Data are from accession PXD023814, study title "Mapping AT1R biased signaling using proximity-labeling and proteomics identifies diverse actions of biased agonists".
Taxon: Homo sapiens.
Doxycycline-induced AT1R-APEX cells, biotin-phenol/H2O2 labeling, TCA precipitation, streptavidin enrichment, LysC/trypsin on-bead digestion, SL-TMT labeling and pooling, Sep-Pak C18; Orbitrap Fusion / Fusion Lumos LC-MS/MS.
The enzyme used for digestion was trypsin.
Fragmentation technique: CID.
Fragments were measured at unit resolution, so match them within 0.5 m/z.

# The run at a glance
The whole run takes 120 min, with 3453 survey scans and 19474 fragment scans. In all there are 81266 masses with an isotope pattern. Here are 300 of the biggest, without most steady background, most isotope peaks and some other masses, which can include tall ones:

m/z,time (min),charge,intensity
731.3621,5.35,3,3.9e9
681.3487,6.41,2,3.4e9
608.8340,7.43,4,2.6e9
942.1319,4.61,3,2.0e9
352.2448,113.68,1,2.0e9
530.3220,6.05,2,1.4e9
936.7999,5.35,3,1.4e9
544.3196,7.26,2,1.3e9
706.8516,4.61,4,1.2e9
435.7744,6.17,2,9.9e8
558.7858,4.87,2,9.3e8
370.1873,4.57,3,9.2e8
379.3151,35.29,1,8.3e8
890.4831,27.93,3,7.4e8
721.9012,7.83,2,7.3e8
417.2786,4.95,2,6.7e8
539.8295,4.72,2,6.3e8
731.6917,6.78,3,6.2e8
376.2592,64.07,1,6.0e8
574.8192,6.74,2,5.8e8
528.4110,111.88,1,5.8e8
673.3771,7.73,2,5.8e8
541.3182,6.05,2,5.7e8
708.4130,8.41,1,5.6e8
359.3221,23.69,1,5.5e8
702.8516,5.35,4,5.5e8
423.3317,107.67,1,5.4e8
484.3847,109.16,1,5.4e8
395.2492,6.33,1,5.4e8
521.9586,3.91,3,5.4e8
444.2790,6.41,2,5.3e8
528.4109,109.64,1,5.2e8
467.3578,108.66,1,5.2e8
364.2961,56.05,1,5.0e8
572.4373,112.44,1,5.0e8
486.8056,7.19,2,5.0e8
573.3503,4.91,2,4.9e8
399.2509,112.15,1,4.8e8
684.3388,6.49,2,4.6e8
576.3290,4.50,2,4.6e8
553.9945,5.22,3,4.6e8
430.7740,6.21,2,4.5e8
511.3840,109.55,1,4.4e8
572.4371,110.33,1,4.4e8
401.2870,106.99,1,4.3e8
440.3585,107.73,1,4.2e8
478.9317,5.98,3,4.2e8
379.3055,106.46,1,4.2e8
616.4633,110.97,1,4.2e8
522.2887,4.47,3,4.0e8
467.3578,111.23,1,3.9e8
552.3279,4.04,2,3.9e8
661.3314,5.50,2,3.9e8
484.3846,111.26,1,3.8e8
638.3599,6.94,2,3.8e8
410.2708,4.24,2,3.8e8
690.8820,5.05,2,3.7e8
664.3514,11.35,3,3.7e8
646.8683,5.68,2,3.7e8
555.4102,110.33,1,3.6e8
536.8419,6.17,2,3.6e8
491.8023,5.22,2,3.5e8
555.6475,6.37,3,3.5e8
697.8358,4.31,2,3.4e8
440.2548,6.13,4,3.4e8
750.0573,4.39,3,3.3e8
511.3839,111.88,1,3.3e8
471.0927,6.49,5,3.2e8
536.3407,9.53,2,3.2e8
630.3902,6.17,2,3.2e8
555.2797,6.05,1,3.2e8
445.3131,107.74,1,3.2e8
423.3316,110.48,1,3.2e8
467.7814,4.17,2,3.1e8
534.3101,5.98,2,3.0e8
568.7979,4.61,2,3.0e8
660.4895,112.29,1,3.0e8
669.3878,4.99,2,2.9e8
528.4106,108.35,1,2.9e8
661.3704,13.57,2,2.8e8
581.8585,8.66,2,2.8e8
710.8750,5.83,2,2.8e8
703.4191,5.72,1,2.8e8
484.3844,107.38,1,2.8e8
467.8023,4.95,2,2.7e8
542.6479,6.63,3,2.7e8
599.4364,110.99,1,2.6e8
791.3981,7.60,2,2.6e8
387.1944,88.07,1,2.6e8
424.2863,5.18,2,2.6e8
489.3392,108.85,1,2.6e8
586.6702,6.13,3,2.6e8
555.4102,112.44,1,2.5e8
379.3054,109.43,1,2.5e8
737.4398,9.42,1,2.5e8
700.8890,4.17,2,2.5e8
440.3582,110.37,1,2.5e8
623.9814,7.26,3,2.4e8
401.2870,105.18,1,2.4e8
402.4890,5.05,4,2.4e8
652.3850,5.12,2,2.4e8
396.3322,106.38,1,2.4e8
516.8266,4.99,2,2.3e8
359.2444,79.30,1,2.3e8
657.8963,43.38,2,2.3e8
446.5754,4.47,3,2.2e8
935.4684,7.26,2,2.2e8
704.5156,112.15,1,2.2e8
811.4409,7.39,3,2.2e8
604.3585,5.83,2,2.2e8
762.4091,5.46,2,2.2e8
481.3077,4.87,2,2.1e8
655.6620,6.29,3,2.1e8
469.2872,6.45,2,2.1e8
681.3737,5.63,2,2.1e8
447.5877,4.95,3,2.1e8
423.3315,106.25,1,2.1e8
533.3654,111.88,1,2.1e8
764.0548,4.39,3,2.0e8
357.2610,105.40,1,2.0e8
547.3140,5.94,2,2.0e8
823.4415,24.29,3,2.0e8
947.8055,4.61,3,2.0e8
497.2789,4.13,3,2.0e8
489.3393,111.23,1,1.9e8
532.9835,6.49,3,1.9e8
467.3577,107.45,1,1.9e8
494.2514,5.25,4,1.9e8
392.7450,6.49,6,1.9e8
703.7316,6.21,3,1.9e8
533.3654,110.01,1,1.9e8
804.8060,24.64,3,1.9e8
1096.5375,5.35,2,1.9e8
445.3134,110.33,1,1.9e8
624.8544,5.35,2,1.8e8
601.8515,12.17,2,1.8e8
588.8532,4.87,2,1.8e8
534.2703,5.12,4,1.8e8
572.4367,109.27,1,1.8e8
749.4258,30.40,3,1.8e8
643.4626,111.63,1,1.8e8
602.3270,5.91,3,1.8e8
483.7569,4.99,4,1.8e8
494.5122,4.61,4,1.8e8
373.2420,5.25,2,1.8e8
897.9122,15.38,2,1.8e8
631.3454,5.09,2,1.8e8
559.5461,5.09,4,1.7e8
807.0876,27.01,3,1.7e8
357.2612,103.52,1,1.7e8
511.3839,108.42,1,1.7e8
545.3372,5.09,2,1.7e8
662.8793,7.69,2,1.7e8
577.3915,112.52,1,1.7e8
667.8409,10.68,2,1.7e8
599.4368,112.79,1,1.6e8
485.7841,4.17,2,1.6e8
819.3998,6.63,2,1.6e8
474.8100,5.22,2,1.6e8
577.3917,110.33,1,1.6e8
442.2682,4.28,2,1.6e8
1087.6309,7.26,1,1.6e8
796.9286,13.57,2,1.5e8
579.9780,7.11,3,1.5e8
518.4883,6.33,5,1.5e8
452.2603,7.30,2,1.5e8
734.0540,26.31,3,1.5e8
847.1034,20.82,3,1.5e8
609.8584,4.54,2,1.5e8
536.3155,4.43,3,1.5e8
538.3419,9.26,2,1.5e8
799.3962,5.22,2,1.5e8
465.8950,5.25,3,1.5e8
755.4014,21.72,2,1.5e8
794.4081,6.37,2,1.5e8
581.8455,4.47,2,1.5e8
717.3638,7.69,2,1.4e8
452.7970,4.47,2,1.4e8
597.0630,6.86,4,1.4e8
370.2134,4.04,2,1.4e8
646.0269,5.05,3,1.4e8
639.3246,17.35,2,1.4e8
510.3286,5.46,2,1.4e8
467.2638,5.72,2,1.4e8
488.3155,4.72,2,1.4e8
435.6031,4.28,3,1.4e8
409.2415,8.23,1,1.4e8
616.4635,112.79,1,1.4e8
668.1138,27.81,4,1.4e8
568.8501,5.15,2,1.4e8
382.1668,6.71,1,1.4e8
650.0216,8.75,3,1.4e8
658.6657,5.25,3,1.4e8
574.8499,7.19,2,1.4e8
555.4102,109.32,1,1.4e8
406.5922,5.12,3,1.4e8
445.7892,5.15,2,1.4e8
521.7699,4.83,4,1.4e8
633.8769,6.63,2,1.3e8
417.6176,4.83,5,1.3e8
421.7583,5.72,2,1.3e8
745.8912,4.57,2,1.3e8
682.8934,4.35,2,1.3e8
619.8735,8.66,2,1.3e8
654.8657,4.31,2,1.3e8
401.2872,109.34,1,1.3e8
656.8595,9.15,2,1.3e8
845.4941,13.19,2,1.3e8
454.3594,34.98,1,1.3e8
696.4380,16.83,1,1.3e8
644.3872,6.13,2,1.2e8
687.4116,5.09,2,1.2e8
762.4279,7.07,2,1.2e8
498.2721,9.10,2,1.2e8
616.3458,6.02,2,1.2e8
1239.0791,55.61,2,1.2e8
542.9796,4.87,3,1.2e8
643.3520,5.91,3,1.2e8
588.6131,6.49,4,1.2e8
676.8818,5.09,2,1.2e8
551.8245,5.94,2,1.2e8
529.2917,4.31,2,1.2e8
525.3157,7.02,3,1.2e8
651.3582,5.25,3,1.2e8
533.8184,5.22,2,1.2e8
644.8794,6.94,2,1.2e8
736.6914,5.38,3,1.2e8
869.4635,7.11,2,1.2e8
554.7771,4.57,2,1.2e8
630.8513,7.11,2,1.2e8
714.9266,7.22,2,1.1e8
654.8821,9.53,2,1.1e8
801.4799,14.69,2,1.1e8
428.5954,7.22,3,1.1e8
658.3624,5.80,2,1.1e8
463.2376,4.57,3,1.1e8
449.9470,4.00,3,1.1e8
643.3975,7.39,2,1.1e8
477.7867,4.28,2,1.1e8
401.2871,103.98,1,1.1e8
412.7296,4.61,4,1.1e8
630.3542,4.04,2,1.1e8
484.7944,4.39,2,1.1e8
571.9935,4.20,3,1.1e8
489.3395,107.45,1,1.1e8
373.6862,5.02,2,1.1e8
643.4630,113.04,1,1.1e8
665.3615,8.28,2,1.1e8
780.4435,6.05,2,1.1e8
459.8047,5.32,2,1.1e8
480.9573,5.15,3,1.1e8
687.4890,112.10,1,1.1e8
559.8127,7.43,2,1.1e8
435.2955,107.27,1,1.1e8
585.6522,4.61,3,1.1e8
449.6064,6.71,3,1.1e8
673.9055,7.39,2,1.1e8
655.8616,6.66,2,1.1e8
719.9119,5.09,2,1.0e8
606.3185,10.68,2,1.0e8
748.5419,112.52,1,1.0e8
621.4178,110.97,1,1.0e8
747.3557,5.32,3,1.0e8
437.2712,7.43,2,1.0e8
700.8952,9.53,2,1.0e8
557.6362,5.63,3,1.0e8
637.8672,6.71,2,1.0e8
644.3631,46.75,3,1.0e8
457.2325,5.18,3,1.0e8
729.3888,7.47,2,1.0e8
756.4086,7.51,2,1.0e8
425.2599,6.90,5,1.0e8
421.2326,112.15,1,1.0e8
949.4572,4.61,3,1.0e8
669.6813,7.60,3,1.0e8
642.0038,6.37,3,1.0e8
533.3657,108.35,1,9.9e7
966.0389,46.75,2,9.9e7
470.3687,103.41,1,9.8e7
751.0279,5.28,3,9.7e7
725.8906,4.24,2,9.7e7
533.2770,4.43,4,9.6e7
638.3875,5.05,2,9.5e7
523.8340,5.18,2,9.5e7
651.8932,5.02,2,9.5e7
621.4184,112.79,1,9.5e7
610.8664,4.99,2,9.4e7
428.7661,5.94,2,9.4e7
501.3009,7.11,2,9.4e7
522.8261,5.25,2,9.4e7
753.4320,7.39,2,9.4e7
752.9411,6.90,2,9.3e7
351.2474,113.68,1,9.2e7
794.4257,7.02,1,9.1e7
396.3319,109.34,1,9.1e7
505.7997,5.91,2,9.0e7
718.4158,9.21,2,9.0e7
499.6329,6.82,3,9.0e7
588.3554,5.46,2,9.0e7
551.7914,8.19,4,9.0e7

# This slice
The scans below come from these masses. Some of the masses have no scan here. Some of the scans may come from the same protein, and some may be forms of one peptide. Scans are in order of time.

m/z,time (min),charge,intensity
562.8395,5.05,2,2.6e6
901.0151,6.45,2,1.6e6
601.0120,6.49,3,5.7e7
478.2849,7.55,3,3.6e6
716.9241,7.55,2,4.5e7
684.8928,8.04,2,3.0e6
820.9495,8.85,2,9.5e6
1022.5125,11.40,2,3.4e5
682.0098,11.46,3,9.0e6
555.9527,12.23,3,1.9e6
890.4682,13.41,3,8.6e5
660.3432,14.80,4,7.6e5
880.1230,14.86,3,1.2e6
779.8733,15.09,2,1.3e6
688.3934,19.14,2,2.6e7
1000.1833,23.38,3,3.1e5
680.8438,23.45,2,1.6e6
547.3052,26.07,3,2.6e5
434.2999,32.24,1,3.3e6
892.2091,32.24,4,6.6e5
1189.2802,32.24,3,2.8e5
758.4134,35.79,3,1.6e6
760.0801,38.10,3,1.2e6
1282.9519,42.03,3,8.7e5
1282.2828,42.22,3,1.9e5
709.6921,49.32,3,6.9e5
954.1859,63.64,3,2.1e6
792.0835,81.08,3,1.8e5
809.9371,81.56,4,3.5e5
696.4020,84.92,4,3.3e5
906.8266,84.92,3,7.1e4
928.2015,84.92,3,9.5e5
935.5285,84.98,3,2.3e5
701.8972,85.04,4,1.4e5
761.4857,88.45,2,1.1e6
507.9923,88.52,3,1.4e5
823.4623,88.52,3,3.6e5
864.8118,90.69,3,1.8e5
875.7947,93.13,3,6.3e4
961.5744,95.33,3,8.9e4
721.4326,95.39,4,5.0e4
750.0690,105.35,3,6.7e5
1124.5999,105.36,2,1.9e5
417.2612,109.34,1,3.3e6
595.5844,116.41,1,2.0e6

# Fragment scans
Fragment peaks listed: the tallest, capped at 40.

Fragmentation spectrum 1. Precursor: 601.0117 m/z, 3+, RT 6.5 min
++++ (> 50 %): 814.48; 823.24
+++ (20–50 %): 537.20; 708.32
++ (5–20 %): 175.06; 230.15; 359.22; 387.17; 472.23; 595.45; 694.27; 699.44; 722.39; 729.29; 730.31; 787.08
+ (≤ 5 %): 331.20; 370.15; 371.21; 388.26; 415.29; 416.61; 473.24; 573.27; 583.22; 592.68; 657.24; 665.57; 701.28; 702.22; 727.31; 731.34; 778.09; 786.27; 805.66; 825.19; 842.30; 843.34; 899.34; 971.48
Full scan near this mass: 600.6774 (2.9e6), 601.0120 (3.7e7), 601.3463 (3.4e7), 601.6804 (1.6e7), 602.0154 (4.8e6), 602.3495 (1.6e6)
Peak labels: y(1) 175.06 | y(3) 387.17 | y(7)(2+) 537.20 | y(9)(2+) 665.57 | y(10)(2+) 722.39 | b(1) 359.22 | b(2) 472.23 | b(4) 729.29 | b(5) 842.30 | b(8)(2+) 708.32 | y(3)-NH3 370.15 | b(3)-NH3 583.22 | a(1) 331.20 | y(3) isotope 388.26
Candidate: [TMT6plex]-EIQELQSK[TMT6plex]PDR 0.98
Source protein: Afadin (AFDN, P55196)

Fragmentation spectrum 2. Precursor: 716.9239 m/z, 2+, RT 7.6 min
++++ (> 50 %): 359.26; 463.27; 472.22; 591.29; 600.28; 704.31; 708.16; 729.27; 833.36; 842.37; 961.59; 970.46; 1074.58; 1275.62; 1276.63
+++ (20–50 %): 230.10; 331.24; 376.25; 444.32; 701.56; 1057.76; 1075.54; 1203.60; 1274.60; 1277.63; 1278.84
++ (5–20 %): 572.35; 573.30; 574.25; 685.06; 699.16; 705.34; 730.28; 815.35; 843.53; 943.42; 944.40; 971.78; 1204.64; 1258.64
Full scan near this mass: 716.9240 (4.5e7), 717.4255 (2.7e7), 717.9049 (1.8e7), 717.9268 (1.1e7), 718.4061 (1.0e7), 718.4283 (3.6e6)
Against scan 1, the neutral mass is about 368.18 Da lighter. The peaks in common include that scan's b(1), b(2), b(4) and b(5).
Peak labels: y(1) 376.25 | y(2) 463.27 | y(3) 591.29 | y(4) 704.31 | y(5) 833.36 | y(6) 961.59 | y(7) 1074.58 | b(1) 359.26 | b(2) 472.22 | b(3) 600.28 | b(4) 729.27 | b(5) 842.37 | b(6) 970.46 | y(3)-NH3 574.25 | y(5)-H2O 815.35 | y(6)-H2O 943.42 | y(6)-NH3 944.40 | a(1) 331.24 | a(2) 444.32 | a(3) 572.35 | precursor-H2O(2+) 708.16 | y(4) isotope 705.34 | b(4) isotope 730.28 | b(5) isotope 843.53 | y(7) isotope 1075.54
Candidate: [TMT6plex]-EIQELQSK[TMT6plex] 0.99
Source protein: Afadin (AFDN, P55196)

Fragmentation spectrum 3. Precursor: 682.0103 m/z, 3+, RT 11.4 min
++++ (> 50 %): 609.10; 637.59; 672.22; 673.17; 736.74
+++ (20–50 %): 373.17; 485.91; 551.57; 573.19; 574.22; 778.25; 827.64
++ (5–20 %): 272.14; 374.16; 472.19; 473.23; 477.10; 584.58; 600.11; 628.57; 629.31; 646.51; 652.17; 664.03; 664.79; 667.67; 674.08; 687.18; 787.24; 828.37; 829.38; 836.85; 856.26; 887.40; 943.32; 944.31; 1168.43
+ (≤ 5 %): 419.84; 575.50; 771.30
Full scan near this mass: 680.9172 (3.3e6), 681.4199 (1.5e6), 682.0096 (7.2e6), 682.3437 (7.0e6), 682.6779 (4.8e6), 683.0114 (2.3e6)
Peak labels: y(2) 272.14 | y(3) 373.17 | y(4) 472.19 | y(5) 573.19 | y(6) 672.22 | y(7) 771.30 | y(8) 828.37 | y(9) 943.32 | b(5) 856.26 | b(6)(2+) 485.91 | b(7)(2+) 551.57 | b(8)(2+) 609.10 | b(9)(2+) 637.59 | b(10)(2+) 687.18 | b(11)(2+) 736.74 | b(12)(2+) 787.24 | b(13)(2+) 836.85 | b(14)(2+) 887.40 | b(9)-H2O(2+) or b(9)-NH3(2+) 628.57 | b(12)-NH3(2+) or b(12)-H2O(2+) 778.25 | b(13)-H2O(2+) or b(13)-NH3(2+) 827.64 | y(3) isotope 374.16 | y(5) isotope 574.22 | y(8) isotope 829.38
Candidate: [TMT6plex]-HC[Carbamidomethyl]DLTNMDGVVTVTPR 0.99
Source protein: Afadin (AFDN, P55196)

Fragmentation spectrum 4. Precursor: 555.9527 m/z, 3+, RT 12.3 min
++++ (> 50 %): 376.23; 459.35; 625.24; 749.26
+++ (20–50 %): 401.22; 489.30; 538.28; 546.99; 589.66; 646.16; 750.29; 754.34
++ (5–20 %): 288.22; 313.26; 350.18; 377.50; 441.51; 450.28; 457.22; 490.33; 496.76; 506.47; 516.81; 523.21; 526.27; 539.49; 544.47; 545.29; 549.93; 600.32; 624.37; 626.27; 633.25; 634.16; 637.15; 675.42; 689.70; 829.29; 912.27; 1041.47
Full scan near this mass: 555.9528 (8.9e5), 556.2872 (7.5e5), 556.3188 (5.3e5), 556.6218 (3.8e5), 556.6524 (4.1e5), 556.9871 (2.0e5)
Peak labels: y(2) 288.22 | y(3) 401.22 | y(4) 538.28 | y(5) 625.24 | y(5)(2+) 313.26 | y(6) 754.34 | y(7)(2+) 459.35 | y(8)(2+) 516.81 | b(4) 634.16 | b(5) 749.26 | b(6) 912.27 | b(7) 1041.47 | b(9)(2+) 633.25 | b(10)(2+) 689.70 | y(7)-H2O(2+) 450.28 | b(9)-H2O(2+) 624.37 | precursor-H2O(3+) 549.93 | y(5) isotope 626.27 | b(5) isotope 750.29
Candidate: [TMT6plex]-FEGADYESHLLR 0.99
Source protein: Afadin (AFDN, P55196)

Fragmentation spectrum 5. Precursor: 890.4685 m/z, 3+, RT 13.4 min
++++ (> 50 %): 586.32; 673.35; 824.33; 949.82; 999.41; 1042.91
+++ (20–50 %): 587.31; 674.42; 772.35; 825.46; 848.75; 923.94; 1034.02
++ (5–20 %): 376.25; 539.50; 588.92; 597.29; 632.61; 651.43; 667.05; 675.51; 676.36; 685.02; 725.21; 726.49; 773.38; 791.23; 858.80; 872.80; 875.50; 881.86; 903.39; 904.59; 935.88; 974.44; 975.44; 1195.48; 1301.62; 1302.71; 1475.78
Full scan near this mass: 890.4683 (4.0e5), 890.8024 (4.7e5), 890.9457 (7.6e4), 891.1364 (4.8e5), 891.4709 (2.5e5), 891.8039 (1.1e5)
Peak labels: y(1) 376.25 | y(3) 586.32 | y(4) 673.35 | y(5) 772.35 | y(7) 974.44 | y(10) 1301.62 | y(10)(2+) 651.43 | y(12) 1475.78 | y(16)(2+) 923.94 | b(3) 597.29 | b(4) 725.21 | b(5) 824.33 | b(11)(2+) 685.02 | b(13)(2+) 791.23 | b(14)(2+) 848.75 | b(16)(2+) 949.82 | b(17)(2+) 999.41 | b(18)(2+) 1042.91 | b(9)-H2O(2+) 588.92 | y(6) or b(6)-H2O 903.39 | y(3) isotope 587.31 | y(4) isotope 674.42 | y(5) isotope 773.38 | b(5) isotope 825.46
Candidate: [TMT6plex]-TEHQVPSSVSSPDDAMVSPLK[TMT6plex] 0.99
Source protein: Cordon-bleu protein-like 1 (COBLL1, Q53SF7)

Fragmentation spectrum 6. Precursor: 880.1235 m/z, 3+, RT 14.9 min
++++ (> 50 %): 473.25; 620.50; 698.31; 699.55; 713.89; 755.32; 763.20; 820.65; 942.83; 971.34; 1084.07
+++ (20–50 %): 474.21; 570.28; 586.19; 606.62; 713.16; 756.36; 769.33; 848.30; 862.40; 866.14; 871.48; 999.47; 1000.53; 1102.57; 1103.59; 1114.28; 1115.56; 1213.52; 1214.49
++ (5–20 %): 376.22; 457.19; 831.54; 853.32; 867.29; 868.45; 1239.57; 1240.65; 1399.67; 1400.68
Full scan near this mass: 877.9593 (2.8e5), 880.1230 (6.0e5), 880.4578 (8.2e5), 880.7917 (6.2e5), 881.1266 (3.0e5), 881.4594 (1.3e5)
Peak labels: y(1) 376.22 | y(2) 473.25 | y(4) 698.31 | y(5) 755.32 | y(7) 999.47 | y(8) 1114.28 | y(9) 1213.52 | y(10) 1399.67 | y(11)(2+) 769.33 | b(2) 457.19 | b(3) 570.28 | b(9) 1102.57 | b(10) 1239.57 | b(10)(2+) 620.50 | b(11)(2+) 713.16 | b(12)(2+) 763.20 | b(13)(2+) 820.65 | b(15)(2+) 942.83 | b(16)(2+) 971.34 | b(7)-H2O 868.45 | y(2) isotope 474.21 | y(5) isotope 756.36 | y(7) isotope 1000.53 | b(9) isotope 1103.59
Candidate: [TMT6plex]-NLIGTGTSEHWVDDEGPQPK[TMT6plex] 0.99
Source protein: Neurogenic locus notch homolog protein 2 (NOTCH2, Q04721)

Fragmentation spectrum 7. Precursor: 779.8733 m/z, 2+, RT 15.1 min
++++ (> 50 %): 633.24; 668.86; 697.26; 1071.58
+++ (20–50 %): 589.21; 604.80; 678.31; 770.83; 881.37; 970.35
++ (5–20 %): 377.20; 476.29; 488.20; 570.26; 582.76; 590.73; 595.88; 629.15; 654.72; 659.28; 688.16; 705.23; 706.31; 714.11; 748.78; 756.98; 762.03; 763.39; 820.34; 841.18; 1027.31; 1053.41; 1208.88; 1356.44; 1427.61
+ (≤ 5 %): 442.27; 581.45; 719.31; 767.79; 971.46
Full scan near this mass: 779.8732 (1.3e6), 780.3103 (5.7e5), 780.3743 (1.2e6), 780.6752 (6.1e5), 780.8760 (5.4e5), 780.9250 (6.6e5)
Peak labels: y(5) 488.20 | y(6) 589.21 | y(8) 881.37 | b(1) 377.20 | b(2) 476.29 | b(4) 678.31 | b(5) 841.18 | b(6) 970.35 | b(7) 1071.58 | b(8)(2+) 604.80 | b(9)(2+) 633.24 | b(10)(2+) 668.86 | b(11)(2+) 697.26 | y(11)-H2O(2+) 582.76 | b(7)-H2O 1053.41 | b(8)-H2O(2+) 595.88 | precursor-H2O(2+) 770.83 | b(6) isotope 971.46
Candidate: [TMT6plex]-FVSDYETHGAGF 0.99
Source protein: Neuropilin-1 (NRP1, O14786)

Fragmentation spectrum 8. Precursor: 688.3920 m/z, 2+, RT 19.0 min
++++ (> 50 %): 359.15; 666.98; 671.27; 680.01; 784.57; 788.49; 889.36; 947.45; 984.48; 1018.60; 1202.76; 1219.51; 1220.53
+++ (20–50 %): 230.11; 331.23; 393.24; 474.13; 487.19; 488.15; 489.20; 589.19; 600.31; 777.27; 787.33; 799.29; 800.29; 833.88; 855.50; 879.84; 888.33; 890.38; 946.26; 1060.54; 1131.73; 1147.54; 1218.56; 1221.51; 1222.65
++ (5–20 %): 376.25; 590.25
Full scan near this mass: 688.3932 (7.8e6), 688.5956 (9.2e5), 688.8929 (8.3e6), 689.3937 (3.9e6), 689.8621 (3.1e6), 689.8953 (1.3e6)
Peak labels: y(7) 787.33 | y(8) 888.33 | b(1) 359.15 | b(2) 488.15 | b(3) 589.19 | b(5) 799.29 | b(6) 946.26 | a(1) 331.23
Candidate: [TMT6plex]-EETPLFLAAR 0.95
Source protein: Neurogenic locus notch homolog protein 2 (NOTCH2, Q04721) (or a close relative)

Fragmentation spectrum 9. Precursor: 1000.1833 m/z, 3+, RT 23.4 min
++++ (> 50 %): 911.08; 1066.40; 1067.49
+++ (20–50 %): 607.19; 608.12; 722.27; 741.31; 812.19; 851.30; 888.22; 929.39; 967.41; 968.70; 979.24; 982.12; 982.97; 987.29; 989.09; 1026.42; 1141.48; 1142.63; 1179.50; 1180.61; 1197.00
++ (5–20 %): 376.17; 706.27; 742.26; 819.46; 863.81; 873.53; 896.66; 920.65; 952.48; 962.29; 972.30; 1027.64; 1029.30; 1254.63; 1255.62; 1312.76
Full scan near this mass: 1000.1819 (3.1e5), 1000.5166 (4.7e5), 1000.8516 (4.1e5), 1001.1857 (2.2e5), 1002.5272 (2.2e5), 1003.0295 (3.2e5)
Peak labels: y(1) 376.17 | y(3) 607.19 | y(4) 722.27 | y(5) 851.30 | y(6) 979.24 | y(7) 1066.40 | y(8) 1179.50 | y(14)(2+) 929.39 | y(15)(2+) 987.29 | b(6) 741.31 | b(9) 1026.42 | b(10) 1141.48 | b(11) 1254.63 | b(17)(2+) 967.41 | b(21)(2+) 1197.00 | y(6)-NH3 962.29 | y(13)-H2O(2+) 863.81 | y(3) isotope 608.12 | b(6) isotope 742.26 | b(10) isotope 1142.63 | y(8) isotope 1180.61
Candidate: [TMT6plex]-GNLGGIAVDDISINNHISQEDC[Carbamidomethyl]AK[TMT6plex] 0.99
Source protein: Neuropilin-1 (NRP1, O14786)

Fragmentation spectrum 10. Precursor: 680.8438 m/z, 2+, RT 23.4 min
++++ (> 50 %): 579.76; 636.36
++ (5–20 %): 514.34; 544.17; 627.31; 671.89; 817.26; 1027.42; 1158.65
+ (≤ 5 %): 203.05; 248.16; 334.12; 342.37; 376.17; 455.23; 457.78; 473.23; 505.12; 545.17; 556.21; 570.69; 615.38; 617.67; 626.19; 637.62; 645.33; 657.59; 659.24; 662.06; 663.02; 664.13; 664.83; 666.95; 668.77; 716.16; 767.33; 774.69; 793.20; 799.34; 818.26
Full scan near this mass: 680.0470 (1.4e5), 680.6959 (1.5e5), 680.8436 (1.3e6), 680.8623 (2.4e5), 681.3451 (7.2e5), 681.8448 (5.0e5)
Peak labels: y(2) 203.05 | y(3) 334.12 | y(5) 544.17 | b(5) 716.16 | b(6) 817.26 | b(8) 1027.42 | b(9) 1158.65 | y(6)-H2O 627.31 | b(6)-H2O 799.34 | precursor-H2O(2+) 671.89 | y(5) isotope 545.17 | b(6) isotope 818.26
Candidate: [TMT6plex]-GPDGC[Carbamidomethyl]TPLMLA 0.99
Source protein: Neurogenic locus notch homolog protein 2 (NOTCH2, Q04721)

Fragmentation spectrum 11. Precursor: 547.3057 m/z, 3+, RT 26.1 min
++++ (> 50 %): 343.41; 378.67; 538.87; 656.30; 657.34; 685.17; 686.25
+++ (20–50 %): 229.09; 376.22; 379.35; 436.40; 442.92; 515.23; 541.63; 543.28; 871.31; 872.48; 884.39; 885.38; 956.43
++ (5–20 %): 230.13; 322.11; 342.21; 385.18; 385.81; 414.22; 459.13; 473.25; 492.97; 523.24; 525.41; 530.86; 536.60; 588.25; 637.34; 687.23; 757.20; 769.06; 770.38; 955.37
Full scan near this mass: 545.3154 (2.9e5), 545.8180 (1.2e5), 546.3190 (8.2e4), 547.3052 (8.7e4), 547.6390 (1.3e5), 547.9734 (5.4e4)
Peak labels: y(2) 322.11 | y(3) 459.13 | y(4) 588.25 | y(5) 685.17 | y(6)(2+) 378.67 | y(7) 871.31 | y(7)(2+) 436.40 | y(8)(2+) 492.97 | b(2) 414.22 | b(3) 543.28 | b(4) 656.30 | b(5)(2+) 385.18 | b(6) 884.39 | b(6)(2+) 442.92 | b(7) 955.37 | a(3) 515.23
Candidate: [TMT6plex]-ALELLDAPEHFR 0.99
Source protein: Transmembrane protein 132A (TMEM132A, Q24JP5)

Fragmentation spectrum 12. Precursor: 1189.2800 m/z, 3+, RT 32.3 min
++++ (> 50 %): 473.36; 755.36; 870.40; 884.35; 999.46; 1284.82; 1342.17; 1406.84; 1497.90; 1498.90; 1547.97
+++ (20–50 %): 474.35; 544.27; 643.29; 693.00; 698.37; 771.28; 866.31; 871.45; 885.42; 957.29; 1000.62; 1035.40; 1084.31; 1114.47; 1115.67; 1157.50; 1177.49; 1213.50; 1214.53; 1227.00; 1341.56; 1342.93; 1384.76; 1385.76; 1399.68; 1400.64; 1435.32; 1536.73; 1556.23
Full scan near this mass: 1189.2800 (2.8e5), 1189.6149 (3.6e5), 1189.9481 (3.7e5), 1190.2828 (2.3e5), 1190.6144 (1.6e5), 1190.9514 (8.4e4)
Relative to scan 6, this peptide measures about 927.47 Da heavier. Shared peaks include scan 6's y(2), y(4), y(5), y(7), y(8), y(9) and y(10). Moved by the same mass, divided by the ion's charge: scan 6's b(2) to 1384.76 (b(11) here), b(3) to 1497.90 (b(12) here), b(10)(2+) to 1084.31 (b(19)(2+) here), b(12)(2+) to 1227.00 (b(21)(2+) here).
Peak labels: y(2) 473.36 | y(4) 698.37 | y(5) 755.36 | y(6) 884.35 | y(7) 999.46 | y(8) 1114.47 | y(9) 1213.50 | y(10) 1399.68 | y(11) 1536.73 | y(17)(2+) 1035.40 | b(3) 544.27 | b(4) 643.29 | b(5) 771.28 | b(6) 870.40 | b(7) 957.29 | b(9) 1157.50 | b(11) 1384.76 | b(11)(2+) 693.00 | b(12) 1497.90 | b(19)(2+) 1084.31 | b(20)(2+) 1177.49 | b(21)(2+) 1227.00 | b(23)(2+) 1341.56 | y(2) isotope 474.35 | b(6) isotope 871.45 | y(6) isotope 885.42 | y(7) isotope 1000.62 | y(9) isotope 1214.53 | b(11) isotope 1385.76 | y(10) isotope 1400.64 | b(12) isotope 1498.90
Candidate: [TMT6plex]-NLSVQVSEANLIGTGTSEHWVDDEGPQPK[TMT6plex] 0.99
Source protein: Neurogenic locus notch homolog protein 2 (NOTCH2, Q04721)

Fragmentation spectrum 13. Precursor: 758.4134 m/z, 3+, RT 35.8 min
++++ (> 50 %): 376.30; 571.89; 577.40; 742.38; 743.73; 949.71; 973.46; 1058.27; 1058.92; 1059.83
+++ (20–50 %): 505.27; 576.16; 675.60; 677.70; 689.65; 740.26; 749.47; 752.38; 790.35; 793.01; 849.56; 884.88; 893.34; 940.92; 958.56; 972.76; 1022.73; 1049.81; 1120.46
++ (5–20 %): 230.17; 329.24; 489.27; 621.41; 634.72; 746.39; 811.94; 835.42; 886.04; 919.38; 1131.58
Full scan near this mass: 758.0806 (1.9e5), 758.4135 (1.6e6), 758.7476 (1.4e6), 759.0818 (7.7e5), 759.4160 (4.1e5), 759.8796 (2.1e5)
Peak labels: y(1) 376.30 | y(2) 505.27 | y(3) 576.16 | y(5) 790.35 | y(8)(2+) 577.40 | y(9)(2+) 634.72 | y(11)(2+) 749.47 | y(13)(2+) 835.42 | y(16)(2+) 973.46 | b(1) 329.24 | b(9) 1120.46 | b(12)(2+) 742.38 | b(13)(2+) 793.01 | b(14)(2+) 849.56 | b(15)(2+) 884.88 | b(16)(2+) 949.71 | y(4) or y(10)-H2O(2+) 689.65 | precursor-H2O(3+) 752.38
Candidate: [TMT6plex]-VSSTATTQDVIETLAEK[TMT6plex], carrying a sodium ion in place of a proton (+21.982 Da) at an undetermined site 0.90
Source protein: Afadin (AFDN, P55196)

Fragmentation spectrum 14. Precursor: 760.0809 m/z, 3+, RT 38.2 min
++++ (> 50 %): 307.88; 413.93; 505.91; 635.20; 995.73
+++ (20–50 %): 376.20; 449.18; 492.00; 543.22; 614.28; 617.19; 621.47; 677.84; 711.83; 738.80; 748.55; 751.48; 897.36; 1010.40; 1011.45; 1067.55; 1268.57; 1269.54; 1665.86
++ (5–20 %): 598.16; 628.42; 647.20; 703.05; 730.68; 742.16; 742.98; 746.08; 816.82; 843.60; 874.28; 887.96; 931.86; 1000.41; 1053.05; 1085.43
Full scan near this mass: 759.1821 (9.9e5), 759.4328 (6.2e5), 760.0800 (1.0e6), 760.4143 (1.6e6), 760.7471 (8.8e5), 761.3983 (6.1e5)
Peak labels: y(5) 647.20 | y(7) 874.28 | y(9)(2+) 543.22 | y(11) 1268.57 | y(11)(2+) 635.20 | b(3) 614.28 | b(3)(2+) 307.88 | b(5)(2+) 413.93 | b(6) 897.36 | b(6)(2+) 449.18 | b(7) 1010.40 | b(7)(2+) 505.91 | b(9)(2+) 598.16 | b(11)(2+) 703.05 | b(13)(2+) 816.82 | b(17)(2+) 1053.05
Candidate: [TMT6plex]-RLDPDAIPSPIQVIEDDR 0.99
Source protein: Protein transport protein Sec24C (SEC24C, P53992)

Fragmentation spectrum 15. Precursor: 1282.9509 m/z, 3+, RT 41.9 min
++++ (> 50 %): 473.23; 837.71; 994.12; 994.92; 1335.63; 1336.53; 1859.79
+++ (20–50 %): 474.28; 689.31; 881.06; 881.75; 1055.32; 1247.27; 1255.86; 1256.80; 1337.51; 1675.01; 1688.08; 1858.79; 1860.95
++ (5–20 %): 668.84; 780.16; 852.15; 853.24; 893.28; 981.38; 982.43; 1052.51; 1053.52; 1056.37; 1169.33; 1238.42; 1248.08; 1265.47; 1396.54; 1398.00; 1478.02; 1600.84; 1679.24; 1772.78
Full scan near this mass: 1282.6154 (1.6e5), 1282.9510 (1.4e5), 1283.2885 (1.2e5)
Peak labels: y(2) 473.23 | y(4) 689.31 | y(6) 981.38 | y(7) 1052.51 | y(9) 1335.63 | y(13)(2+) 881.06 | y(15)(2+) 994.12 | b(7) 1055.32 | b(8) 1169.33 | b(15) 1858.79 | b(21)(2+) 1255.86 | b(9)-H2O 1265.47 | y(8) or y(20)(2+) 1238.42 | y(2) isotope 474.28 | y(6) isotope 982.43 | b(7) isotope 1056.37 | b(15) isotope 1859.79
Candidate: [TMT6plex]-SEGFELYNNSTQN[Deamidated]GSPESPQLPWAEYSEPK[TMT6plex] with an M+2 precursor 0.55; else [TMT6plex]-SEGFELYNN[Deamidated]STQNGSPESPQLPWAEYSEPK[TMT6plex] with an M+2 precursor 0.15; else [TMT6plex]-SEGFELYN[Deamidated]NSTQNGSPESPQLPWAEYSEPK[TMT6plex] with an M+2 precursor 0.10; else [TMT6plex]-SEGFELYNNSTQ[Deamidated]NGSPESPQLPWAEYSEPK[TMT6plex] with an M+2 precursor 0.05
Source protein: Afadin (AFDN, P55196)

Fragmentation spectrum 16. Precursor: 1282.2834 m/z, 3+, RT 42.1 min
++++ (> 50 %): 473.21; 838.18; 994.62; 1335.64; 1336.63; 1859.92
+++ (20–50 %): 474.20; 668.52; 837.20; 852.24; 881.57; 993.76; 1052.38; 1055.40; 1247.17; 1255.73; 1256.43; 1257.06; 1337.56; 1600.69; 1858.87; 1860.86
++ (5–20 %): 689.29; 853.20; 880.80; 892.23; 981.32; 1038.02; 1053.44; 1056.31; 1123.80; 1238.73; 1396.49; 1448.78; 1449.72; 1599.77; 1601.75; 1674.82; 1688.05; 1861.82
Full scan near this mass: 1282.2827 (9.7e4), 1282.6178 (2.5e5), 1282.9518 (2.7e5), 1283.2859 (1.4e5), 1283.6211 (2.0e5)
Peak labels: y(2) 473.21 | y(4) 689.29 | y(5) 852.24 | y(6) 981.32 | y(7) 1052.38 | y(9) 1335.64 | y(9)(2+) 668.52 | y(10) 1448.78 | y(12) 1674.82 | y(12)(2+) 838.18 | y(13)(2+) 881.57 | y(15)(2+) 994.62 | y(16)(2+) 1038.02 | y(18)(2+) 1123.80 | b(6) 892.23 | b(7) 1055.40 | b(12) 1599.77 | b(21)(2+) 1255.73 | y(7) isotope 1053.44 | b(7) isotope 1056.31 | y(10) isotope 1449.72
Candidate: [TMT6plex]-SEGFELYNNSTQNGSPESPQ[Deamidated]LPWAEYSEPK[TMT6plex] 0.65; else [TMT6plex]-SEGFELYNNSTQN[Deamidated]GSPESPQLPWAEYSEPK[TMT6plex] 0.20
Source protein: Afadin (AFDN, P55196)

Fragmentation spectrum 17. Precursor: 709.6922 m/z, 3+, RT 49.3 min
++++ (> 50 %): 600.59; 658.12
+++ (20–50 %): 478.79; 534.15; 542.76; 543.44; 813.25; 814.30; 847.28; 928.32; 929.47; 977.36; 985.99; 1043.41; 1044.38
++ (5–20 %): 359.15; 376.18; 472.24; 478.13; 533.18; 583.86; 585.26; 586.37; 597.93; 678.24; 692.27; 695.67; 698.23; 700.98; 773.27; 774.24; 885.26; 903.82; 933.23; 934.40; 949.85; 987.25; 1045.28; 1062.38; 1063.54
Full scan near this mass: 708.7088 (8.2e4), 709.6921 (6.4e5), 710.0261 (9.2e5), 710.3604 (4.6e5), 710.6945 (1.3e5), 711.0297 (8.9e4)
Peak labels: y(6) 773.27 | y(7) 933.23 | y(8)(2+) 542.76 | y(9)(2+) 600.59 | y(14)(2+) 885.26 | b(1) 359.15 | b(2) 472.24 | b(3) 585.26 | b(4) 698.23 | b(5) 813.25 | b(6) 928.32 | b(7) 1043.41 | b(8)(2+) 597.93 | b(12)(2+) 847.28 | b(13)(2+) 903.82 | b(14)(2+) 977.36 | y(10)(2+) or y(5)-H2O 658.12 | b(3) isotope 586.37
Candidate: [TMT6plex]-EIILDDDEC[Carbamidomethyl]PLQIFR plus a sodium ion in place of a proton (+21.982 Da), site not determined 0.90
Source protein: Afadin (AFDN, P55196)

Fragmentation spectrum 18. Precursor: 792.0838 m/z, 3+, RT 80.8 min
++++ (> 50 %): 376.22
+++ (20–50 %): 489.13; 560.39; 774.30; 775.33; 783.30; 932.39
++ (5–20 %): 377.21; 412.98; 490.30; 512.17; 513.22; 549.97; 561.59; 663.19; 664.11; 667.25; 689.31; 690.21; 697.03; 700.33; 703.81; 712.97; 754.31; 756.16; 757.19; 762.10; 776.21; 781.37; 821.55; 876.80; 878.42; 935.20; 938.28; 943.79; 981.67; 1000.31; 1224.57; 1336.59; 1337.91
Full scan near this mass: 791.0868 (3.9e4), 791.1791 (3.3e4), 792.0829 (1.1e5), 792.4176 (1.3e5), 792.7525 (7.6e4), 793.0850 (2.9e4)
Peak labels: y(1) 376.22 | y(2) 489.13 | y(3) 560.39 | y(4) 689.31 | y(15)(2+) 932.39 | y(16)(2+) 981.67 | b(4) 412.98 | b(5) 512.17 | b(7) 697.03 | b(9) 938.28 | b(13) 1336.59 | b(18)(2+) 943.79 | b(19)(2+) 1000.31 | y(1) isotope 377.21 | y(2) isotope 490.30
Candidate: [Acetyl]-SDPAVNAQLDGIISDFEALK[TMT6plex] 0.99
Source protein: Isoform 5 of Septin-9 (SEPTIN9, Q9UHD8-5)

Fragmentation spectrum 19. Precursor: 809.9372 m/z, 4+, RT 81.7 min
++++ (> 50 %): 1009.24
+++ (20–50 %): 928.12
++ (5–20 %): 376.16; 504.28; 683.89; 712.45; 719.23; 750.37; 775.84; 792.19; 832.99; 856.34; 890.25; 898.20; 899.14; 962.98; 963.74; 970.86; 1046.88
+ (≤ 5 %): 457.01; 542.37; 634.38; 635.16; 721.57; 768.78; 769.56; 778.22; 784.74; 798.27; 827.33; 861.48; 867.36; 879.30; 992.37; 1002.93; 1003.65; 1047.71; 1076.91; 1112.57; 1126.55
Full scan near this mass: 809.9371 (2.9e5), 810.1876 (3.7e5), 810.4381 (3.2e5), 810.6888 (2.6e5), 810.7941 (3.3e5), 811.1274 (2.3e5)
Peak labels: none
Candidate: not identified

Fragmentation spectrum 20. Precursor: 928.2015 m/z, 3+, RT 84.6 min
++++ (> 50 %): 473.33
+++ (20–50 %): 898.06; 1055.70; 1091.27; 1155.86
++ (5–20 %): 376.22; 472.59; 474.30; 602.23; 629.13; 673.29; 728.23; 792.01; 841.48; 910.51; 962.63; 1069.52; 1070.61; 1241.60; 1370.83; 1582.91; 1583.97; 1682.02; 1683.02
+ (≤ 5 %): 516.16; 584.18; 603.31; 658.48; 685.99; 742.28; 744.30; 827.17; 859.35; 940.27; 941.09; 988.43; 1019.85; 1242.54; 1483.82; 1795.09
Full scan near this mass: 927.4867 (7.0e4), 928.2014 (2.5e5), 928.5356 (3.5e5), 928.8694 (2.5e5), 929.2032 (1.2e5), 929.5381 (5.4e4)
Peak labels: y(1) 376.22 | y(2) 473.33 | y(3) 602.23 | y(4) 673.29 | y(5) 744.30 | y(6) 859.35 | y(7) 988.43 | b(8) 1069.52 | b(10) 1241.60 | b(11) 1370.83 | b(11)(2+) 685.99 | b(12) 1483.82 | b(12)(2+) 742.28 | b(13) 1582.91 | b(13)(2+) 792.01 | b(14) 1682.02 | b(15) 1795.09 | b(15)(2+) 898.06 | b(16)(2+) 962.63 | b(17)(2+) 1019.85 | b(18)(2+) 1055.70 | b(19)(2+) 1091.27 | b(20)(2+) 1155.86 | b(14)(2+) or y(6)-H2O 841.48 | y(2) isotope 474.30 | y(3) isotope 603.31 | b(8) isotope 1070.61 | b(10) isotope 1242.54 | b(13) isotope 1583.97 | b(14) isotope 1683.02
Candidate: [TMT6plex]-VLGLQDTITAELVVIEDAAEPK[TMT6plex] 0.99
Source protein: Paralemmin-1 (PALM, O75781)

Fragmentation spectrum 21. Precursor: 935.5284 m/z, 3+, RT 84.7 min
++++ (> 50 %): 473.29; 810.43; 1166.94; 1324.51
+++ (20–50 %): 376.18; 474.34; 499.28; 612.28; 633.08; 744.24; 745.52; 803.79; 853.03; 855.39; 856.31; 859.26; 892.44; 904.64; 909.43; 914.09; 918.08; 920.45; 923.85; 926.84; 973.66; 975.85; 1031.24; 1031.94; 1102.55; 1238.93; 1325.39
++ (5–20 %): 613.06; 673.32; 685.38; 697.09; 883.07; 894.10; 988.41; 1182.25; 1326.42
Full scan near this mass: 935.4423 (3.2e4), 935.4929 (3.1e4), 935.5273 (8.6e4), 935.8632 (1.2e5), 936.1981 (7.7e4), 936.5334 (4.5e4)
Compared with scan 20, the neutral mass is about 21.98 Da heavier. The peaks in common include scan 20's y(1), y(2), y(4), y(5), y(6) and y(7). Moved by the same mass, divided by the ion's charge: scan 20's b(11)(2+) to 697.09, b(15)(2+) to 909.43, b(16)(2+) to 973.66, b(17)(2+) to 1031.24, b(19)(2+) to 1102.55.
Peak labels: y(1) 376.18 | y(2) 473.29 | y(4) 673.32 | y(5) 744.24 | y(6) 859.26 | y(7) 988.41 | y(16)(2+) 975.85 | y(20)(2+) 1182.25 | y(21)(2+) 1238.93 | b(3) 499.28 | b(4) 612.28 | b(6) 855.39 | b(11)(2+) 697.09 | b(15)(2+) 909.43 | b(16)(2+) 973.66 | b(17)(2+) 1031.24 | b(19)(2+) 1102.55 | b(20)(2+) 1166.94 | y(2) isotope 474.34
Candidate: [TMT6plex]-VLGLQDTITAELVVIEDAAEPK[TMT6plex] plus a sodium ion in place of a proton (+21.982 Da), site not determined 0.90
Source protein: Paralemmin-1 (PALM, O75781)

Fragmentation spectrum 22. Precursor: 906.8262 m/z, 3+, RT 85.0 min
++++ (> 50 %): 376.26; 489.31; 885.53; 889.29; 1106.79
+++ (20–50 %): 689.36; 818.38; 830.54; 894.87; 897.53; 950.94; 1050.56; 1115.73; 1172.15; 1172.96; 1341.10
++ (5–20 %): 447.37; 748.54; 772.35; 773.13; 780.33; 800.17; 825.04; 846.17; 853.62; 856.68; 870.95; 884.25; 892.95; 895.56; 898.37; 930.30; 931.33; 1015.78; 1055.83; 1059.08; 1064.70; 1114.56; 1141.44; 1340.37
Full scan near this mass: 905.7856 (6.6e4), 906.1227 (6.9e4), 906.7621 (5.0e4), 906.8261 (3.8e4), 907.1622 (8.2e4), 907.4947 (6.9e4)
Peak labels: y(1) 376.26 | y(2) 489.31 | y(4) 689.36 | y(5) 818.38 | y(6) 931.33 | b(5) 772.35 | b(6) 885.53 | b(13)(2+) 830.54 | b(14)(2+) 894.87 | b(15)(2+) 950.94 | b(16)(2+) 1015.78 | b(17)(2+) 1059.08 | b(18)(2+) 1115.73 | b(19)(2+) 1172.15 | y(18)-H2O(2+) 1114.56 | b(18)-H2O(2+) 1106.79
Candidate: [TMT6plex]-NEAEVINMSEELAQLESILK[TMT6plex] 0.90
Source protein: Protein furry homolog-like (FRYL, O94915)

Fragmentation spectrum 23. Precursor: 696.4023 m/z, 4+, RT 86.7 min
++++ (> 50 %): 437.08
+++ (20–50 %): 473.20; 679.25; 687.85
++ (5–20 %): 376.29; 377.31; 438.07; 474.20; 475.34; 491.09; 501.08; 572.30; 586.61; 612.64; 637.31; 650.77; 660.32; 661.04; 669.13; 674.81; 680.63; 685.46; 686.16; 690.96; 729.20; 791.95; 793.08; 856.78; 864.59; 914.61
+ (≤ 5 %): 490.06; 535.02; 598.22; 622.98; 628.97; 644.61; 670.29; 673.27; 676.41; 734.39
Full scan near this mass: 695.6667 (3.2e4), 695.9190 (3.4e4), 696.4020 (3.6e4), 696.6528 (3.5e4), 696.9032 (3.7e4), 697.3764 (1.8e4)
The same neutral mass as scan 20, in a different charge state, but 2 min later. Recurring here: scan 20's b(13)(2+), y(1) and y(2).
Peak labels: y(1) 376.29 | y(2) 473.20 | b(13)(2+) 791.95 | y(2) isotope 474.20
Candidate: [TMT6plex]-VLGLQDTITAELVVIEDAAEPK[TMT6plex] 0.60
Source protein: Paralemmin-1 (PALM, O75781), if the peptide is right

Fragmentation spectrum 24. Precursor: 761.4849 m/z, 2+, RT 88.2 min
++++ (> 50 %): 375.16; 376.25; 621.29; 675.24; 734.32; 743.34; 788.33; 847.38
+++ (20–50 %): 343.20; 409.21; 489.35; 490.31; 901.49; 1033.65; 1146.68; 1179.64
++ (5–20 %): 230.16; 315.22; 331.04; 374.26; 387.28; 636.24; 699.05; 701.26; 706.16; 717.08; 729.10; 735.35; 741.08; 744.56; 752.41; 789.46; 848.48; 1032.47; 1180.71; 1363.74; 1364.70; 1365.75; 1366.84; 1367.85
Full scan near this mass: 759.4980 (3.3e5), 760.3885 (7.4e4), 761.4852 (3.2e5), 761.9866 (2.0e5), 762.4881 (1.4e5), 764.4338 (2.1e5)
Peak labels: y(2) 489.35 | y(3) 675.24 | y(4) 788.33 | y(5) 901.49 | y(6) 1032.47 | y(7) 1179.64 | b(1) 343.20 | b(3) 621.29 | b(4) 734.32 | b(5) 847.38 | b(6) 1033.65 | b(7) 1146.68 | a(1) 315.22 | precursor-H2O(2+) 752.41 | b(4) isotope 735.35 | y(4) isotope 789.46 | b(5) isotope 848.48 | y(7) isotope 1180.71
Candidate: [TMT6plex]-LFMILWLK[TMT6plex] 0.99
Source protein: Chloride intracellular channel protein 4 (CLIC4, Q9Y696) (or a close relative)

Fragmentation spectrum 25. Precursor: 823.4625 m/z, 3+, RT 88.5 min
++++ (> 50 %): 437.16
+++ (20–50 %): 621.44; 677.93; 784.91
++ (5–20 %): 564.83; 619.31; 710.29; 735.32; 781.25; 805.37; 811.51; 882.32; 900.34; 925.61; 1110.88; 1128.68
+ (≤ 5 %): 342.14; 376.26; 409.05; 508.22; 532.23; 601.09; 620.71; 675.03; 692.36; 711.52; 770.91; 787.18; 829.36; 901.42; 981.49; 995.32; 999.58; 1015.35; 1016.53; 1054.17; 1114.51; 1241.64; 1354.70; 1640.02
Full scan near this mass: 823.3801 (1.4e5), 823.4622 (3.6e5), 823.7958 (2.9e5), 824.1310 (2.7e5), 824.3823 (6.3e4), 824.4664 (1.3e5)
Peak labels: y(6) 619.31 | y(8) 829.36 | y(9) 900.34 | y(10) 999.58 | y(11) 1114.51 | b(5) 787.18 | b(7) 1015.35 | b(8) 1128.68 | b(8)(2+) 564.83 | b(9) 1241.64 | b(9)(2+) 621.44 | b(10) 1354.70 | b(10)(2+) 677.93 | b(11)(2+) 735.32 | b(12)(2+) 784.91 | b(13) 1640.02 | b(15)(2+) 925.61 | b(18)(2+) 1054.17 | b(19)(2+) 1110.88 | y(6)-H2O 601.09 | y(9)-H2O 882.32 | y(10)-H2O 981.49 | b(13)-H2O(2+) 811.51 | b(17)-H2O(2+) 1016.53 | y(9) isotope 901.42
Candidate: [TMT6plex]-SENVQDLLLLDVAPLSLGLET 0.99
Source protein: Heat shock 70 kDa protein 1A (HSPA1A, P0DMV8)

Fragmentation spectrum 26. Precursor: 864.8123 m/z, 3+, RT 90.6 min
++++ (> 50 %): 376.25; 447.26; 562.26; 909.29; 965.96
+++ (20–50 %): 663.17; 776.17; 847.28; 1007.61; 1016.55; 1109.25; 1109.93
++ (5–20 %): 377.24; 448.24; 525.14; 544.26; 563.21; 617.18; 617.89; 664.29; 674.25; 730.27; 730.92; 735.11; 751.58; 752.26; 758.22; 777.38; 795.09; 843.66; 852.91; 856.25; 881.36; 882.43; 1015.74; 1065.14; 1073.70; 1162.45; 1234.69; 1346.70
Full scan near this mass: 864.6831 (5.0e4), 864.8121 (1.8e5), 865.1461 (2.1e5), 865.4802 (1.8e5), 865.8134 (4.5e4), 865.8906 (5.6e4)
Peak labels: y(1) 376.25 | y(2) 447.26 | y(3) 562.26 | y(4) 663.17 | y(12)(2+) 751.58 | y(14)(2+) 856.25 | b(5) 752.26 | b(6) 881.36 | b(9) 1162.45 | b(10)(2+) 617.18 | b(11) 1346.70 | b(11)(2+) 674.25 | b(12)(2+) 730.27 | b(13)(2+) 795.09 | b(15)(2+) 909.29 | b(16)(2+) 965.96 | b(18)(2+) 1073.70 | b(19)(2+) 1109.25 | y(3)-H2O 544.26 | y(1) isotope 377.24 | y(2) isotope 448.24 | y(3) isotope 563.21 | y(4) isotope 664.29 | b(6) isotope 882.43
Candidate: [TMT6plex]-SYGSQEPLAALLEEVITDAK[TMT6plex] 0.99
Source protein: DEP domain-containing protein 1B (DEPDC1B, Q8WUY9)

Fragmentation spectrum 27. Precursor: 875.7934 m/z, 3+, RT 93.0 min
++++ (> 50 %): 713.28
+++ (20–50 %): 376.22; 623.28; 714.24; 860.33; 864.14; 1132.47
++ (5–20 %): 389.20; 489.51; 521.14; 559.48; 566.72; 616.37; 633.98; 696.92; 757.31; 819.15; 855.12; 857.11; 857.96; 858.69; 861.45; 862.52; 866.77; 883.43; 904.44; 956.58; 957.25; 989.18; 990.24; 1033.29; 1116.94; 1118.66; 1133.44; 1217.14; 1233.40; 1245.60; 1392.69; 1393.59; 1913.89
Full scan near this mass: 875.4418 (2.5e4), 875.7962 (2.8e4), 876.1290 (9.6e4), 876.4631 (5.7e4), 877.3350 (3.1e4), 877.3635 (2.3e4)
Peak labels: y(3) 389.20 | y(6) 616.37 | y(7) 713.28 | y(8) 860.33 | y(11) 1233.40 | b(5) 757.31 | b(6) 904.44 | b(8) 1132.47 | b(8)(2+) 566.72 | b(9) 1245.60 | b(9)(2+) 623.28 | b(10) 1392.69 | b(10)(2+) 696.92 | b(12)(2+) 819.15 | b(13)(2+) 883.43 | b(14)(2+) 957.25 | b(20)-H2O(2+) 1217.14 | y(10)(2+) or y(5) 559.48 | y(7) isotope 714.24 | b(8) isotope 1133.44 | b(10) isotope 1393.59
Candidate: [TMT6plex]-EADVLFEVLFDEEFPGGLTIR 0.99
Source protein: 5'-3' exoribonuclease 1 (XRN1, Q8IZH2)

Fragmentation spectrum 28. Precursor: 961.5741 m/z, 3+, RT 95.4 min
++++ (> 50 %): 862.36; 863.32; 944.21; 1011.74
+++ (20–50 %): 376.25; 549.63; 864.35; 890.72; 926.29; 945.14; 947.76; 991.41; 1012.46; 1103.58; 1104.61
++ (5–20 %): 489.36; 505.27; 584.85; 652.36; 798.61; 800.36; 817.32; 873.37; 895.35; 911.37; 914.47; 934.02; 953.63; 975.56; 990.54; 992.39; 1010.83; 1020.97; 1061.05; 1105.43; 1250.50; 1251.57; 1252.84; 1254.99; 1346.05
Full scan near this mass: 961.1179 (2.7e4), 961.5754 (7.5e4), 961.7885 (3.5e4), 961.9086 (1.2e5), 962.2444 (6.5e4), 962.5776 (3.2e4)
Peak labels: y(1) 376.25 | y(2) 489.36 | y(3) 652.36 | y(5) 862.36 | y(6) 990.54 | y(7) 1103.58 | y(8) 1250.50 | b(9)(2+) 584.85 | b(14)(2+) 890.72 | b(16)(2+) 1010.83 | a(7) 1012.46 | b(13)(2+) or y(20)-H2O(3+) 817.32 | y(8) isotope 1251.57
Candidate: [TMT6plex]-WNVLGLQGALLTHFLQPIYLK[TMT6plex] 0.90
Source protein: Double-stranded RNA-specific adenosine deaminase (ADAR, P55265)

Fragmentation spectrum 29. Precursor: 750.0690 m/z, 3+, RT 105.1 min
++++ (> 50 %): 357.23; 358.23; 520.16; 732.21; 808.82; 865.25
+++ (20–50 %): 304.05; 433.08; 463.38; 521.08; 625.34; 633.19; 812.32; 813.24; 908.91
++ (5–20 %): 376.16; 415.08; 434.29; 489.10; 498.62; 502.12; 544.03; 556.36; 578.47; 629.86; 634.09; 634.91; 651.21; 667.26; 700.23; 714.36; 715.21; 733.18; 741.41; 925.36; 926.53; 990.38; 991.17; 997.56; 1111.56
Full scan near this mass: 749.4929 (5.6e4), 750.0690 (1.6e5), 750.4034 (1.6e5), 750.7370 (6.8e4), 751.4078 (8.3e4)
Peak labels: y(2) 304.05 | y(3) 433.08 | y(4) 520.16 | y(5) 633.19 | y(8) 990.38 | b(5) 812.32 | b(6) 925.36 | b(6)(2+) 463.38 | b(8) 1111.56 | b(8)(2+) 556.36 | b(9)(2+) 629.86 | b(12)(2+) 808.82 | b(13)(2+) 865.25 | b(14)(2+) 908.91 | y(3)-H2O 415.08 | y(4)-H2O 502.12 | y(4) isotope 521.08 | y(5) isotope 634.09 | b(6) isotope 926.53
Candidate: [TMT6plex]-LLNEIIADFDEIISEER 0.99
Source protein: Adenylate cyclase type 6 (ADCY6, O43306)

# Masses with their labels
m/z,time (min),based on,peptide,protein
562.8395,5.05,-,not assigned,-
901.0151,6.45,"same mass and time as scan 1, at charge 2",[TMT6plex]-EIQELQSK[TMT6plex]PDR,AFDN
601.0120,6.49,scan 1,[TMT6plex]-EIQELQSK[TMT6plex]PDR,AFDN
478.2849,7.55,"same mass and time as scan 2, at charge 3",[TMT6plex]-EIQELQSK[TMT6plex],AFDN
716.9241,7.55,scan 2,[TMT6plex]-EIQELQSK[TMT6plex],AFDN
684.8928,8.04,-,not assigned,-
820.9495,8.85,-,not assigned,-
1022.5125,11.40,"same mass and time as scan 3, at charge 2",[TMT6plex]-HC[Carbamidomethyl]DLTNMDGVVTVTPR,AFDN
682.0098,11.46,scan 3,[TMT6plex]-HC[Carbamidomethyl]DLTNMDGVVTVTPR,AFDN
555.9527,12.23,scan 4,[TMT6plex]-FEGADYESHLLR,AFDN
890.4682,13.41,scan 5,[TMT6plex]-TEHQVPSSVSSPDDAMVSPLK[TMT6plex],COBLL1
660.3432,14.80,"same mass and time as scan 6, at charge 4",[TMT6plex]-NLIGTGTSEHWVDDEGPQPK[TMT6plex],NOTCH2
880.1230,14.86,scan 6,[TMT6plex]-NLIGTGTSEHWVDDEGPQPK[TMT6plex],NOTCH2
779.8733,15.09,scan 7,[TMT6plex]-FVSDYETHGAGF,NRP1
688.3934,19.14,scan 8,[TMT6plex]-EETPLFLAAR,NOTCH2 (or a close relative)
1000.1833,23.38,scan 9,[TMT6plex]-GNLGGIAVDDISINNHISQEDC[Carbamidomethyl]AK[TMT6plex],NRP1
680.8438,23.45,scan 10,[TMT6plex]-GPDGC[Carbamidomethyl]TPLMLA,NOTCH2
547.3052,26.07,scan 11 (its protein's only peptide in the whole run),[TMT6plex]-ALELLDAPEHFR,TMEM132A (rests on one peptide)
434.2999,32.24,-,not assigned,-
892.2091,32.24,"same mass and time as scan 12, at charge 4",[TMT6plex]-NLSVQVSEANLIGTGTSEHWVDDEGPQPK[TMT6plex],NOTCH2
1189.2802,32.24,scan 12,[TMT6plex]-NLSVQVSEANLIGTGTSEHWVDDEGPQPK[TMT6plex],NOTCH2
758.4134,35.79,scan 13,[TMT6plex]-VSSTATTQDVIETLAEK[TMT6plex] with a sodium ion in place of a proton (+21.982 Da) (unlocalised),AFDN
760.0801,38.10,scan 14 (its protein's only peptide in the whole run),[TMT6plex]-RLDPDAIPSPIQVIEDDR,SEC24C (rests on one peptide)
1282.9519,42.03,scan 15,[TMT6plex]-SEGFELYNNSTQN[Deamidated]GSPESPQLPWAEYSEPK[TMT6plex] with an M+2 precursor (uncertain),AFDN
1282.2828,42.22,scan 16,[TMT6plex]-SEGFELYNNSTQNGSPESPQ[Deamidated]LPWAEYSEPK[TMT6plex] (site uncertain),AFDN
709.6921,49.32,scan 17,[TMT6plex]-EIILDDDEC[Carbamidomethyl]PLQIFR with a sodium ion in place of a proton (+21.982 Da); the site is not settled,AFDN
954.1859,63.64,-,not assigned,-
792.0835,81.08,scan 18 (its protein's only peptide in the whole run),[Acetyl]-SDPAVNAQLDGIISDFEALK[TMT6plex],SEPTIN9 (rests on one peptide)
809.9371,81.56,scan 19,not assigned,-
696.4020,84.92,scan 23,[TMT6plex]-VLGLQDTITAELVVIEDAAEPK[TMT6plex] (uncertain),"PALM, if the peptide is right"
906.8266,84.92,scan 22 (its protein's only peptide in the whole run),[TMT6plex]-NEAEVINMSEELAQLESILK[TMT6plex],FRYL (rests on one peptide)
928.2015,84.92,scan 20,[TMT6plex]-VLGLQDTITAELVVIEDAAEPK[TMT6plex],PALM
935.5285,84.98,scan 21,"[TMT6plex]-VLGLQDTITAELVVIEDAAEPK[TMT6plex], carrying a sodium ion in place of a proton (+21.982 Da) at an undetermined site",PALM
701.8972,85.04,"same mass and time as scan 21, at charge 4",[TMT6plex]-VLGLQDTITAELVVIEDAAEPK[TMT6plex] with a sodium ion in place of a proton (+21.982 Da); the site is not settled,PALM
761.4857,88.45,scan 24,[TMT6plex]-LFMILWLK[TMT6plex],CLIC4 (or a close relative)
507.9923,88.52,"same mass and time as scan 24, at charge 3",[TMT6plex]-LFMILWLK[TMT6plex],CLIC4 (or a close relative)
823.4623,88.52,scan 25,[TMT6plex]-SENVQDLLLLDVAPLSLGLET,HSPA1A
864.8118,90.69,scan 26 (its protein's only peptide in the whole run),[TMT6plex]-SYGSQEPLAALLEEVITDAK[TMT6plex],DEPDC1B (rests on one peptide)
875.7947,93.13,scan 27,[TMT6plex]-EADVLFEVLFDEEFPGGLTIR,XRN1
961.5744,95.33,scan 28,[TMT6plex]-WNVLGLQGALLTHFLQPIYLK[TMT6plex],ADAR
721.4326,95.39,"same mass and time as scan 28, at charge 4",[TMT6plex]-WNVLGLQGALLTHFLQPIYLK[TMT6plex],ADAR
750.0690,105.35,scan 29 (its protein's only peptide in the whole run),[TMT6plex]-LLNEIIADFDEIISEER,ADCY6 (rests on one peptide)
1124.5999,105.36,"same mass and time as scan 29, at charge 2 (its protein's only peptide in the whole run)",[TMT6plex]-LLNEIIADFDEIISEER,ADCY6 (rests on one peptide)
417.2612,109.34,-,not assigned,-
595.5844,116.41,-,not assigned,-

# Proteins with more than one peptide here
- Scans 1, 2, 3, 4, 13, 15, 16 and 17: 7 peptides of Afadin (AFDN, P55196). These scans cover residues 62-78, 316-330, 449-464, 981-992, 1126-1155 and 1539-1549 of its 1824 residues.
- Scans 6, 8, 10 and 12: 4 peptides of Neurogenic locus notch homolog protein 2 (NOTCH2, Q04721). These scans cover residues 1739-1767, 1825-1835 and 2010-2019 of its 2471 residues. 1 of the peptides could also come from a close relative.
- Scans 7 and 9: 2 peptides of Neuropilin-1 (NRP1, O14786). These scans cover residues 123-134 and 788-811 of its 923 residues.